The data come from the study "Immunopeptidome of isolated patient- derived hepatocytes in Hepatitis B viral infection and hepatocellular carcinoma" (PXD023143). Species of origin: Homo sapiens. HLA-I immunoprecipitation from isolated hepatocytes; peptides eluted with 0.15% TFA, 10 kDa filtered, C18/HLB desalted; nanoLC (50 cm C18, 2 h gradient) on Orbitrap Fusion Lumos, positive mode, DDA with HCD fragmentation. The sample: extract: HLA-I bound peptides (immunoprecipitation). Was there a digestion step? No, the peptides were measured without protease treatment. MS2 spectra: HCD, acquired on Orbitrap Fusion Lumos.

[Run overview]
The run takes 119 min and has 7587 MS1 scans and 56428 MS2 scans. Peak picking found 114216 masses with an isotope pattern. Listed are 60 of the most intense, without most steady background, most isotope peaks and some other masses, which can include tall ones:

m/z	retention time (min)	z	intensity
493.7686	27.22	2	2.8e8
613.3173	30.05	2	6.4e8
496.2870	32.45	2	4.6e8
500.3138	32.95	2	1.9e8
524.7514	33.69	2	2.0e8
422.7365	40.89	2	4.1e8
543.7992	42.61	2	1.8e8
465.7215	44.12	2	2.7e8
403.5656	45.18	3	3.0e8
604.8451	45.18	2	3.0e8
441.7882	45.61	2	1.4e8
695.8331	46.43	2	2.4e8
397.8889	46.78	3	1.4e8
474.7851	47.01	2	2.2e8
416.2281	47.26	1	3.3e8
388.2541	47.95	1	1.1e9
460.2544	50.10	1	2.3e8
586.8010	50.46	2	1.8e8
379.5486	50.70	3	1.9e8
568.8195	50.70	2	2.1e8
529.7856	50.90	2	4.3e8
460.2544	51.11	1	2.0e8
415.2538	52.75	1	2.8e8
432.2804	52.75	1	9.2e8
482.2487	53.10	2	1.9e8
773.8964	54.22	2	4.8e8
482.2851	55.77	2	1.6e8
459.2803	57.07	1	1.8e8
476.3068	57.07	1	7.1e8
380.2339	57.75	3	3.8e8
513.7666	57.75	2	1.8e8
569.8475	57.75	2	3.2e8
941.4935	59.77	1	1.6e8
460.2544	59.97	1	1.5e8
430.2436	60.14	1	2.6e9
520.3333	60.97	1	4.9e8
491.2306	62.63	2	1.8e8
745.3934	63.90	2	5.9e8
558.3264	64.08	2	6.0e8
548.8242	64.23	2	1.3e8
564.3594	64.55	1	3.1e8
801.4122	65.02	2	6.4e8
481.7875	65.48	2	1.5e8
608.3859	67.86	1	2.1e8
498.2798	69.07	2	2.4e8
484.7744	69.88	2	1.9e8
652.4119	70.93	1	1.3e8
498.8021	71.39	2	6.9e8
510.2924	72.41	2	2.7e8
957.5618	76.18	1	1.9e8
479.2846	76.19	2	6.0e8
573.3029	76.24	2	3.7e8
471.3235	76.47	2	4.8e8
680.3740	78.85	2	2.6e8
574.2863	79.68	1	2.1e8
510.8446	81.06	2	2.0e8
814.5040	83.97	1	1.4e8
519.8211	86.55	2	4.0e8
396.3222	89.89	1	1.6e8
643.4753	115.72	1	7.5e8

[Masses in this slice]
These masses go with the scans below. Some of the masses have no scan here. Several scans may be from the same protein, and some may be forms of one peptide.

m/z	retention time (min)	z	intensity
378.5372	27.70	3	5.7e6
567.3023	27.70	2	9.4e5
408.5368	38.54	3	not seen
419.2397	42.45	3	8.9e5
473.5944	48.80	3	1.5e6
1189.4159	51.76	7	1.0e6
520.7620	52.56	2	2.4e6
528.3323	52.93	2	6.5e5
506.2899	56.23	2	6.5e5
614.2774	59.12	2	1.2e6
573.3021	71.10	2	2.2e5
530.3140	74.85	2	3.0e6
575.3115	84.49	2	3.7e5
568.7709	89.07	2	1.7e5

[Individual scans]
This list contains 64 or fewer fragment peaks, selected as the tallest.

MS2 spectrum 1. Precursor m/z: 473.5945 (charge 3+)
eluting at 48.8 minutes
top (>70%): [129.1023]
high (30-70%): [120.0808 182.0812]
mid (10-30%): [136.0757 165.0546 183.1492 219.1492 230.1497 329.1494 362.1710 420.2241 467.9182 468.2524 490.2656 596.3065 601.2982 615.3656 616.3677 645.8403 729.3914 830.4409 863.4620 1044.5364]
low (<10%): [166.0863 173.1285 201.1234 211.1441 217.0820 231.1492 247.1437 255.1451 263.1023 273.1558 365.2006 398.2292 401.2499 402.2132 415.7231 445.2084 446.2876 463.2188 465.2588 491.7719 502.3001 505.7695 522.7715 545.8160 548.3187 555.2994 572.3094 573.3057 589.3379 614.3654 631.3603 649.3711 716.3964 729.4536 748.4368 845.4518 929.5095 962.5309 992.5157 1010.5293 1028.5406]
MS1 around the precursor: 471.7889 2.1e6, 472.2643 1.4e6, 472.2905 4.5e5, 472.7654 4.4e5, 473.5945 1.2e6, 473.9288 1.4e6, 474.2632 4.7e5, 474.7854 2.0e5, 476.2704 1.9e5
What each peak is: 120.0808 = immonium F | 136.0757 = immonium Y | 173.1285 = internal VT-CO | 182.0812 = y1 | 201.1234 = internal VT | 211.1441 = b2-NH3 | 219.1492 = internal VF-CO | 230.1497 = internal TK | 247.1437 = internal VF | 255.1451 = internal KGS-H2O | 263.1023 = internal FD | 273.1558 = internal KGS | 329.1494 = y2 | 362.1710 = internal VFD | 365.2006 = y6 2+ | 401.2499 = internal KGSK | 415.7231 = y7 2+ | 420.2241 = internal GSKF | 463.2188 = internal FDVT | 465.2588 = y8 2+ | 467.9182 = parent-NH3 3+ | 468.2524 = parent-NH3 3+ 13C | 490.2656 = b4 | 522.7715 = y9 2+ | 545.8160 = b10 2+ | 572.3094 = b5-NH3 | 589.3379 = b5 | 596.3065 = y10 2+ | 601.2982 = y5 | 645.8403 = y11 2+ | 729.3914 = y6 | 830.4409 = y7 | 929.5095 = y8 | 962.5309 = b9 | 1044.5364 = y9
Candidate: KVFDVTKGSKFY (99%)
Protein: Membrane-associated progesterone receptor component 2 (PGRMC2, O15173)

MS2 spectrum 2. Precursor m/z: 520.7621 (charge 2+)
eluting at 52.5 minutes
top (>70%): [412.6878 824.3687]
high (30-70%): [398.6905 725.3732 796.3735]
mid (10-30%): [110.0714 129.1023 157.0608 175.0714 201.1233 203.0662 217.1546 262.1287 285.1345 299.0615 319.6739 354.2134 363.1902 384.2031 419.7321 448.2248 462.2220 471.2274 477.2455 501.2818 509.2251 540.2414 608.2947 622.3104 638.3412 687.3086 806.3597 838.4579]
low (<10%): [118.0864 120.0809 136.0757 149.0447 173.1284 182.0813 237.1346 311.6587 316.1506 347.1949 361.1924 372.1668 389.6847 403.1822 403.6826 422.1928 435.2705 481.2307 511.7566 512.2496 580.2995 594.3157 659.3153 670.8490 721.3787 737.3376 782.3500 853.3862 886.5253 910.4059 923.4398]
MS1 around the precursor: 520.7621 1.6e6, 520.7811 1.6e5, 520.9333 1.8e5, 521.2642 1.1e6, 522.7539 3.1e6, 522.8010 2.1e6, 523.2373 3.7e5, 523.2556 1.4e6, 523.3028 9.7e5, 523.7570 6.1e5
What each peak is: 110.0714 = immonium H | 118.0864 = y1 | 120.0809 = immonium F | 173.1284 = internal LS-CO | 175.0714 = a2 | 201.1233 = internal LS | 203.0662 = b2 | 217.1546 = y2 | 237.1346 = internal HV | 285.1345 = internal HF | 316.1506 = b3 | 319.6739 = y5 2+ | 354.2134 = y3 | 363.1902 = y6 2+ | 372.1668 = internal SHF | 384.2031 = internal FHV | 403.1822 = b4 | 403.6826 = b7-H2O 2+ | 412.6878 = b7 2+ | 419.7321 = y7 2+ | 422.1928 = internal HFH | 462.2220 = b8 2+ | 477.2455 = y8 2+ | 501.2818 = y4 | 509.2251 = internal SHFH | 511.7566 = parent-H2O 2+ | 512.2496 = parent-NH3 2+ | 540.2414 = b5 | 638.3412 = y5 | 659.3153 = a6 | 687.3086 = b6 | 725.3732 = y6 | 796.3735 = a7 | 806.3597 = b7-H2O | 824.3687 = b7 | 838.4579 = y7 | 923.4398 = b8
Candidate: SDLSHFHVV (99%)
Protein: Nucleolar pre-ribosomal-associated protein 1 (URB1, O60287)

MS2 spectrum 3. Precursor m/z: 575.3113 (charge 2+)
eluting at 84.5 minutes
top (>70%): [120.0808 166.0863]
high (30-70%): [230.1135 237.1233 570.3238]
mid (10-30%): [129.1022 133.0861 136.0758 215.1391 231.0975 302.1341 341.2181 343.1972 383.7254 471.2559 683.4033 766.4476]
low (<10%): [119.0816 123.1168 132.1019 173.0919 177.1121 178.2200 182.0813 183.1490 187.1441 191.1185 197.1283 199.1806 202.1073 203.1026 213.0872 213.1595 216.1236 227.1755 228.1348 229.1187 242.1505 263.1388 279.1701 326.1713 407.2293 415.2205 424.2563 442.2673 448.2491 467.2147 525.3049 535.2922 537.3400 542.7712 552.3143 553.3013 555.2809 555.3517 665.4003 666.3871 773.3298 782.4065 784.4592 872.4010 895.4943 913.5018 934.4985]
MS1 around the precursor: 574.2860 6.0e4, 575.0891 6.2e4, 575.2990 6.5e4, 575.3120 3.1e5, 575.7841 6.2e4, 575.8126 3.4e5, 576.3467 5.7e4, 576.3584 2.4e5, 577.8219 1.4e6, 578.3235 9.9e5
What each peak is: 120.0808 = immonium F | 166.0863 = y1 | 187.1441 = internal LT-CO | 197.1283 = internal LT-H2O | 203.1026 = internal TE-CO | 213.0872 = b2-NH3 | 213.1595 = internal VL | 215.1391 = internal LT | 228.1348 = internal QV | 230.1135 = b2 | 231.0975 = internal TE | 237.1233 = y2 | 242.1505 = internal QL | 302.1341 = internal TEA | 326.1713 = b3-NH3 | 341.2181 = internal LQV | 343.1972 = b3 | 415.2205 = internal LTEA | 442.2673 = internal QVLT | 467.2147 = y4 | 471.2559 = b4 | 552.3143 = b5-H2O | 553.3013 = b5-NH3 | 570.3238 = b5 | 665.4003 = b6-H2O | 666.3871 = b6-NH3 | 683.4033 = b6 | 766.4476 = b7-H2O | 784.4592 = b7 | 895.4943 = b8-H2O | 913.5018 = b8
Candidate: TQLQVLTEAF (99%)
Protein: Peflin (PEF1, Q9UBV8)

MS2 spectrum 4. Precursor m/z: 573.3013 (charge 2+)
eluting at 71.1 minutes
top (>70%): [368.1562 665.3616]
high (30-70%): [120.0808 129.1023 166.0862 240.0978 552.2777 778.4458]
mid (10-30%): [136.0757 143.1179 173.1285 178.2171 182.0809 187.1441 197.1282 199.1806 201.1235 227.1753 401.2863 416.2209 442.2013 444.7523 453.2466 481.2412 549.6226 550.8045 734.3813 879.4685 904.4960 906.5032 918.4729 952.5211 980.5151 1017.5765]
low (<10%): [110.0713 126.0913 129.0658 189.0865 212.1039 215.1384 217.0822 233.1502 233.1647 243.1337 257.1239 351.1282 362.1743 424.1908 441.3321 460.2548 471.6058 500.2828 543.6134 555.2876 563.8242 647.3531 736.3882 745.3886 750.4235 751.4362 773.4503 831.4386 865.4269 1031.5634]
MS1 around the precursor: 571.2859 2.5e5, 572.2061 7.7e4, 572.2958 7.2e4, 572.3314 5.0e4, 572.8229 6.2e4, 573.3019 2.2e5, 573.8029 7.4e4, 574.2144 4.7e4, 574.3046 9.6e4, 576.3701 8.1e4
What each peak is: 120.0808 = immonium F | 166.0862 = y1 | 199.1806 = internal II-CO | 212.1039 = a2 | 227.1753 = internal II | 240.0978 = b2 | 257.1239 = internal QQ | 351.1282 = b3-NH3 | 368.1562 = b3 | 444.7523 = y7-H2O 2+ | 453.2466 = a4 | 481.2412 = b4 | 500.2828 = internal IRET | 552.2777 = y4 | 647.3531 = y5-H2O | 665.3616 = y5 | 750.4235 = b6 | 778.4458 = y6 | 879.4685 = b7 | 906.5032 = y7 | 952.5211 = a8 | 980.5151 = b8
Candidate: (pyro)-QQQIIRETF (99%)
Protein: AP-3 complex subunit sigma-1 (AP3S1, Q92572)

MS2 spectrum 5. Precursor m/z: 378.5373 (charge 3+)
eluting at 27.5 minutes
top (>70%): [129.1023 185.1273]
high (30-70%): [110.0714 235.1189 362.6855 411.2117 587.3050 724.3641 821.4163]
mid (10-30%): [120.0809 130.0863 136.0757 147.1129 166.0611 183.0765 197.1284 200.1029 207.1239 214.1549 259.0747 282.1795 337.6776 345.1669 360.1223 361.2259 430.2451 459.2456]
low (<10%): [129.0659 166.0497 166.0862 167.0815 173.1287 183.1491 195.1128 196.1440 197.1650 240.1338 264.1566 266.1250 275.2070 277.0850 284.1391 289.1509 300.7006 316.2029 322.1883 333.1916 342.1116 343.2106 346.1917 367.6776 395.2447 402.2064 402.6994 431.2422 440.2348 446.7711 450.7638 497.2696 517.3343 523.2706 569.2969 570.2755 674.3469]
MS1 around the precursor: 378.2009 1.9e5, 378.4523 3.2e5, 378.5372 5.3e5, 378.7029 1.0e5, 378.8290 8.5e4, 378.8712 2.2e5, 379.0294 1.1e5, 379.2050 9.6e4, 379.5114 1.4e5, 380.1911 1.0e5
What each peak is: 110.0714 = immonium H | 120.0809 = immonium F | 166.0862 = y1 | 183.0765 = b2-NH3 | 200.1029 = b2 | 207.1239 = internal PH-CO | 235.1189 = internal PH | 266.1250 = internal HQ | 322.1883 = y2 | 362.6855 = y5 2+ | 402.6994 = y6-NH3 2+ | 411.2117 = y6 2+ | 459.2456 = y3 | 523.2706 = y8-NH3 2+ | 569.2969 = y4-H2O | 570.2755 = y4-NH3 | 587.3050 = y4 | 724.3641 = y5 | 821.4163 = y6
Candidate: AQIPHQHRF (99%)
Protein: Hepatocyte growth factor-like protein (MST1, P26927)

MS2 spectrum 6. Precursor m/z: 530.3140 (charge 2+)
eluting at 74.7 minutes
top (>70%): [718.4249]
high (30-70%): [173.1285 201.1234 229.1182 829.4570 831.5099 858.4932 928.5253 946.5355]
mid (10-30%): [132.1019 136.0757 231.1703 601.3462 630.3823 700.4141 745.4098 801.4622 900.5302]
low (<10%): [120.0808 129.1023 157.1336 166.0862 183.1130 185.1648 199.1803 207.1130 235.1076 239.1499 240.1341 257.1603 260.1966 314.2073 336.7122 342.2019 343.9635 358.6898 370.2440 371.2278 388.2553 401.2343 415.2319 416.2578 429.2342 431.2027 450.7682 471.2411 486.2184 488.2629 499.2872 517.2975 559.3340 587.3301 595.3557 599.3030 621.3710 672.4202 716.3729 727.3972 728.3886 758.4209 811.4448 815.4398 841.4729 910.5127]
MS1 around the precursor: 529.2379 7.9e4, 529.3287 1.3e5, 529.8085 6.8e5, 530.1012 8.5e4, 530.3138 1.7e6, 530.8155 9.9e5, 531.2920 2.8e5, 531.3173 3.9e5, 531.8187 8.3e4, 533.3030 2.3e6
What each peak is: 132.1019 = y1 | 136.0757 = immonium Y | 201.1234 = a2 | 207.1130 = internal YA-CO | 229.1182 = b2 | 231.1703 = y2 | 235.1076 = internal YA | 314.2073 = a3 | 342.2019 = b3 | 415.2319 = b7 2+ | 416.2578 = y7 2+ | 488.2629 = internal PRYA | 587.3301 = internal PRYAV | 595.3557 = b5 | 621.3710 = y5 | 718.4249 = y6 | 758.4209 = b6 | 801.4622 = a7 | 811.4448 = b7-H2O | 829.4570 = b7 | 831.5099 = y7 | 900.5302 = a8 | 910.5127 = b8-H2O | 928.5253 = b8 | 946.5355 = y8
Candidate: IDLPRYAVL (99%)
Protein: Inositol hexakisphosphate and diphosphoinositol-pentakisphosphate kinase 1 (PPIP5K1, Q6PFW1)
Likely interfering peptide: SLLDLEQKL (2+, m/z 529.81): 260.1966 = y2 | 388.2553 = y3 | 429.2342 = b4 | 517.2975 = y4 | 630.3823 = y5 | 745.4098 = y6 | 858.4932 = y7

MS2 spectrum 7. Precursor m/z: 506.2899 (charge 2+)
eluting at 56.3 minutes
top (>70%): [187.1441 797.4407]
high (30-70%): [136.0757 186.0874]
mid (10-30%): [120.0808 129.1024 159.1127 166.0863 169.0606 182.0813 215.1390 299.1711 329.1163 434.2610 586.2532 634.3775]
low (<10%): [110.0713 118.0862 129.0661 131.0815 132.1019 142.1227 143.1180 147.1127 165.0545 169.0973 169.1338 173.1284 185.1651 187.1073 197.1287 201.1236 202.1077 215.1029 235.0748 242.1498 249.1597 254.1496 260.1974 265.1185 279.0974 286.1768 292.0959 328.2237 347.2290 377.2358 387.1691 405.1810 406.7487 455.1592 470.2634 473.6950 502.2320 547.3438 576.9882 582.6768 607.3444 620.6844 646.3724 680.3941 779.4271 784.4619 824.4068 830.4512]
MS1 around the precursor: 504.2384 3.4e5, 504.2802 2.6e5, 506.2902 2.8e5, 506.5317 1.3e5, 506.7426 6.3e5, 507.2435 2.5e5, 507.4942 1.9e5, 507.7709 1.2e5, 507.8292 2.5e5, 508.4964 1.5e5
What each peak is: 129.1024 = y1-H2O | 136.0757 = immonium Y | 147.1127 = y1 | 173.1284 = internal SI-CO | 187.1441 = a2 | 197.1287 = b2-H2O | 201.1236 = internal SI | 215.1390 = b2 | 260.1974 = y2 | 347.2290 = y3 | 434.2610 = y4 | 547.3438 = y5 | 634.3775 = y6 | 779.4271 = y7-H2O | 797.4407 = y7
Candidate: TIYSISSLK (99%)
Protein: Dolichyl pyrophosphate Glc1Man9GlcNAc2 alpha-1,3-glucosyltransferase (ALG8, Q9BVK2)

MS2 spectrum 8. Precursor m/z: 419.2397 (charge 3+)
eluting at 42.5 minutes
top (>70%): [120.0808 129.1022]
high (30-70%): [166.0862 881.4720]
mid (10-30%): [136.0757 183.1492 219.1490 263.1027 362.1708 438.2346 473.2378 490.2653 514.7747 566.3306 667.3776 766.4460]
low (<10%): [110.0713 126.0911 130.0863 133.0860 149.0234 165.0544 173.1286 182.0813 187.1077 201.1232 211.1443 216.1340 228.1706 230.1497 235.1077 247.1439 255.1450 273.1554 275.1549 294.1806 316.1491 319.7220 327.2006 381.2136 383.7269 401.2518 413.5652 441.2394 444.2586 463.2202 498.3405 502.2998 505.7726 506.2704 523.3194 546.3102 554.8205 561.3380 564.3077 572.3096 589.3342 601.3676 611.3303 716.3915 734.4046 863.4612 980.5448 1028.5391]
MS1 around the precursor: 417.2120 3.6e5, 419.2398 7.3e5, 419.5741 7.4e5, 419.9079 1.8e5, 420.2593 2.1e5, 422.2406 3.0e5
Against scan 1, this peptide measures about 163.06 Da lighter. Recurring here: scan 1's b4 and b5. Shifted by that mass: that scan's y2 to 166.0862 (y1 here), y5 to 438.2346 (y4 here), y6 to 566.3306 (y5 here), y7 to 667.3776 (y6 here), y8 to 766.4460 (y7 here).
What each peak is: 120.0808 = immonium F | 166.0862 = y1 | 173.1286 = internal VT-CO | 201.1232 = internal VT | 211.1443 = b2-NH3 | 216.1340 = internal SK | 219.1490 = internal VF-CO | 228.1706 = b2 | 230.1497 = internal TK | 235.1077 = internal FD-CO | 247.1439 = internal VF | 255.1450 = internal KGS-H2O | 263.1027 = internal FD | 273.1554 = internal KGS | 275.1549 = y5-NH3 2+ | 294.1806 = y2 | 316.1491 = internal DVT | 362.1708 = internal VFD | 381.2136 = y3 | 383.7269 = y7 2+ | 401.2518 = internal KGSK | 413.5652 = parent-NH3 3+ | 438.2346 = y4 | 441.2394 = y8 2+ | 463.2202 = internal FDVT | 473.2378 = b4-NH3 | 490.2653 = b4 | 505.7726 = y9-H2O 2+ | 506.2704 = y9-H2O 2+ 13C | 514.7747 = y9 2+ | 561.3380 = a5 | 564.3077 = y10 2+ | 566.3306 = y5 | 572.3096 = b5-NH3 | 589.3342 = b5 | 667.3776 = y6 | 766.4460 = y7 | 863.4612 = y8-H2O | 881.4720 = y8 | 1028.5391 = y9
Candidate: KVFDVTKGSKF (99%)
Protein: Membrane-associated progesterone receptor component 2 (PGRMC2, O15173)

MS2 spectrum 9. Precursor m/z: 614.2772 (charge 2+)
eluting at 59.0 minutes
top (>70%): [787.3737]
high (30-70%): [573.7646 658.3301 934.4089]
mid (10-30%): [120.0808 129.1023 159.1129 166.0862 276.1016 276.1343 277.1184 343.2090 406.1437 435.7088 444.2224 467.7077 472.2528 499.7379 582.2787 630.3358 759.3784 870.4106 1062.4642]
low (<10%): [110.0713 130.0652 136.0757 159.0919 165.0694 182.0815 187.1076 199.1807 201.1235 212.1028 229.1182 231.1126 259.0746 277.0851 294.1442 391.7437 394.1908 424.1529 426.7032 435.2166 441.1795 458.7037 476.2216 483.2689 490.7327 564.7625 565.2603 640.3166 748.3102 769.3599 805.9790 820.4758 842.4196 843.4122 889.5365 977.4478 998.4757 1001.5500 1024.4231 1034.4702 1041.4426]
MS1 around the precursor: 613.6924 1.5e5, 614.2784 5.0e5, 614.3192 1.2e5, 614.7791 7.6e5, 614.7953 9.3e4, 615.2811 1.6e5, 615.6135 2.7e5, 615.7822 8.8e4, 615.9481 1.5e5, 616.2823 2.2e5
What each peak is: 120.0808 = immonium F | 159.0919 = immonium W | 159.1129 = a2 | 166.0862 = y1 | 187.1076 = b2 | 259.0746 = internal EM(ox)-H2O | 276.1016 = internal M(ox)Q | 276.1343 = y2-H2O | 277.0851 = internal EM(ox) | 277.1184 = y2-NH3 | 294.1442 = y2 | 343.2090 = b3 | 394.1908 = b6 2+ | 424.1529 = y3-NH3 | 441.1795 = y3 | 458.7037 = b7-H2O 2+ | 467.7077 = b7 2+ | 472.2528 = b4 | 582.2787 = parent-CH4SO 2+ | 630.3358 = a5 | 640.3166 = b5-H2O | 658.3301 = b5 | 759.3784 = a6 | 769.3599 = b6-H2O | 787.3737 = b6 | 870.4106 = b7-CH4SO | 934.4089 = b7 | 977.4478 = y7-CH4SO | 1024.4231 = y7-NH3 | 1034.4702 = a8 | 1041.4426 = y7 | 1062.4642 = b8
Candidate: SVREWEM(ox)QF (99%)
Protein: Membrane-associated progesterone receptor component 2 (PGRMC2, O15173)

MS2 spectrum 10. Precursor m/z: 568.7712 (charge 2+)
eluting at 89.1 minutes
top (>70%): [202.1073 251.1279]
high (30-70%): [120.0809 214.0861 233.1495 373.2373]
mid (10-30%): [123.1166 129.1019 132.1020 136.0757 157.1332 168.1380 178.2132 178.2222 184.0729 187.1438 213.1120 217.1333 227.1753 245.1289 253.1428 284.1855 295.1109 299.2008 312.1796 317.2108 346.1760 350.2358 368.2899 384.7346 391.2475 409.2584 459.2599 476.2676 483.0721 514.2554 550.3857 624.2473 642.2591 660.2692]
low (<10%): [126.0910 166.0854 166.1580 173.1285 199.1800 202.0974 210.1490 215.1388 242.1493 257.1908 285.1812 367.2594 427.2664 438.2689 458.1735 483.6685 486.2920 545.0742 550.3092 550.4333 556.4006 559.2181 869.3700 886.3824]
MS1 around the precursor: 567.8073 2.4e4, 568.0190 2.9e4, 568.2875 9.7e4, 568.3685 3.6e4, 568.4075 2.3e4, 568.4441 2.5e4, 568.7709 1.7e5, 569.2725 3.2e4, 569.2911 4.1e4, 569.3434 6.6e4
What each peak is: 120.0809 = immonium F | 132.1020 = y1 | 136.0757 = immonium Y | 215.1388 = y2-H2O | 233.1495 = y2 | 295.1109 = b2 | 346.1760 = internal TPF | 458.1735 = b3 | 459.2599 = y4-H2O | 559.2181 = b4 | 642.2591 = b5-H2O | 660.2692 = b5 | 886.3824 = b7-H2O
Candidate: FM(ox)YTTPFTL (99%)
Protein: Dedicator of cytokinesis protein 8 (DOCK8, Q8NF50)

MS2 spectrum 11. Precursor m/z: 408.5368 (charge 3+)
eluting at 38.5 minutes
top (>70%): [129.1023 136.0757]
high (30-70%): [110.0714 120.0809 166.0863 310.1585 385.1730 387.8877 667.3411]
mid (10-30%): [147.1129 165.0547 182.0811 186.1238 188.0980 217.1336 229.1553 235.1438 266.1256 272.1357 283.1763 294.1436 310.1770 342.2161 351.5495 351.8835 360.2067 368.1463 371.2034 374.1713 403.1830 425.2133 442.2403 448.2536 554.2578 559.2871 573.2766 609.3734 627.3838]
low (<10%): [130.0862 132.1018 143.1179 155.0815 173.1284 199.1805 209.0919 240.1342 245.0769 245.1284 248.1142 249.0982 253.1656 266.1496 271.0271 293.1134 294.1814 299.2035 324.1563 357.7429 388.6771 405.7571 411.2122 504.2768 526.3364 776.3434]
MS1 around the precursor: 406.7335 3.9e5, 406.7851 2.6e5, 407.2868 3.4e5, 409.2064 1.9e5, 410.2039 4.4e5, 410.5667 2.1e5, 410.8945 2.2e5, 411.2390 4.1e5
What each peak is: 110.0714 = immonium H | 120.0809 = immonium F | 166.0863 = y1 | 248.1142 = b2-H2O | 249.0982 = b2-NH3 | 266.1256 = b2 | 283.1763 = internal PGK | 294.1814 = y2 | 324.1563 = b5 2+ | 374.1713 = internal PFE | 385.1730 = b3-H2O | 388.6771 = b6 2+ | 403.1830 = b3 | 411.2122 = y7 2+ | 448.2536 = y4 | 559.2871 = y5-H2O | 776.3434 = b6
Candidate: HQHPFEPGKF (99%)
Protein: Hepatocyte growth factor-like protein (MST1, P26927) (or a close relative)

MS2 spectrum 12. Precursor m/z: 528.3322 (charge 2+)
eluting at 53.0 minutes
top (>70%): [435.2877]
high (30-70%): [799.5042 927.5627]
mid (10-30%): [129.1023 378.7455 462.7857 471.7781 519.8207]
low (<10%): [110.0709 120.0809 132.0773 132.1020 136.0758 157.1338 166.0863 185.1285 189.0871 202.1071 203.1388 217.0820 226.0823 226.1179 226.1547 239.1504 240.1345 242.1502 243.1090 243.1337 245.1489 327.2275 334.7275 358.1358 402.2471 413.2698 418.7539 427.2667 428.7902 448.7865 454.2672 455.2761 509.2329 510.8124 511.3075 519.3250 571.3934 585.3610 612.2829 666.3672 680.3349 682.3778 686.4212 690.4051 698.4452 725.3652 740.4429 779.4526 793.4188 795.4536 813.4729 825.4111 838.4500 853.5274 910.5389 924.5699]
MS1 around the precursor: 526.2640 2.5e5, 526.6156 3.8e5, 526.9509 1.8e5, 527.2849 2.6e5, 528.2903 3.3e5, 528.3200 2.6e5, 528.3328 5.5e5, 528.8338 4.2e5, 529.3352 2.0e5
What each peak is: 132.1020 = y1 | 185.1285 = y2-H2O | 203.1388 = y2 | 239.1504 = b2-H2O | 240.1345 = b2-NH3 | 418.7539 = b7-NH3 2+ | 427.2667 = b7 2+ | 454.2672 = b8-NH3 2+ | 455.2761 = y8-H2O 2+ | 462.7857 = b8 2+ | 519.3250 = parent-H2O 2+ | 519.8207 = parent-NH3 2+ | 571.3934 = y5 | 686.4212 = y6 | 740.4429 = b6 | 799.5042 = y7 | 853.5274 = b7 | 910.5389 = y8-NH3 | 924.5699 = b8 | 927.5627 = y8
Candidate: KQIDRVLAL (99%)
Protein: Hexokinase HKDC1 (HKDC1, Q2TB90)

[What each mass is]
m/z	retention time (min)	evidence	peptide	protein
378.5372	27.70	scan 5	AQIPHQHRF	MST1
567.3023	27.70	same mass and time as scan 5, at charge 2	AQIPHQHRF	MST1
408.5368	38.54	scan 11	HQHPFEPGKF	MST1 (or a close relative)
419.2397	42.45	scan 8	KVFDVTKGSKF	PGRMC2
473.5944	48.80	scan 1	KVFDVTKGSKFY	PGRMC2
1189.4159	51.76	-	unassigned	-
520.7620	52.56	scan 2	SDLSHFHVV	URB1
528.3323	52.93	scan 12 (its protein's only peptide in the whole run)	KQIDRVLAL	HKDC1 (rests on one peptide)
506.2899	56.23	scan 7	TIYSISSLK	ALG8
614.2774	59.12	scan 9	SVREWEM(ox)QF	PGRMC2
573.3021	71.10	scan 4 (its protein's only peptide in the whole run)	(pyro)-QQQIIRETF	AP3S1 (rests on one peptide)
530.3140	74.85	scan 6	IDLPRYAVL	PPIP5K1
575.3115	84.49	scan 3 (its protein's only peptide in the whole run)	TQLQVLTEAF	PEF1 (rests on one peptide)
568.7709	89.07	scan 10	FM(ox)YTTPFTL	DOCK8

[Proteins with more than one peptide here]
- Scans 1, 8 and 9: 3 peptides of Membrane-associated progesterone receptor component 2 (PGRMC2, O15173). These scans cover residues 126-137 and 182-190 of its 223 residues.
- Scans 5 and 11: 2 peptides of Hepatocyte growth factor-like protein (MST1, P26927). These scans cover residues 221-230 and 309-317 of its 711 residues. 1 of the peptides could also come from a close relative.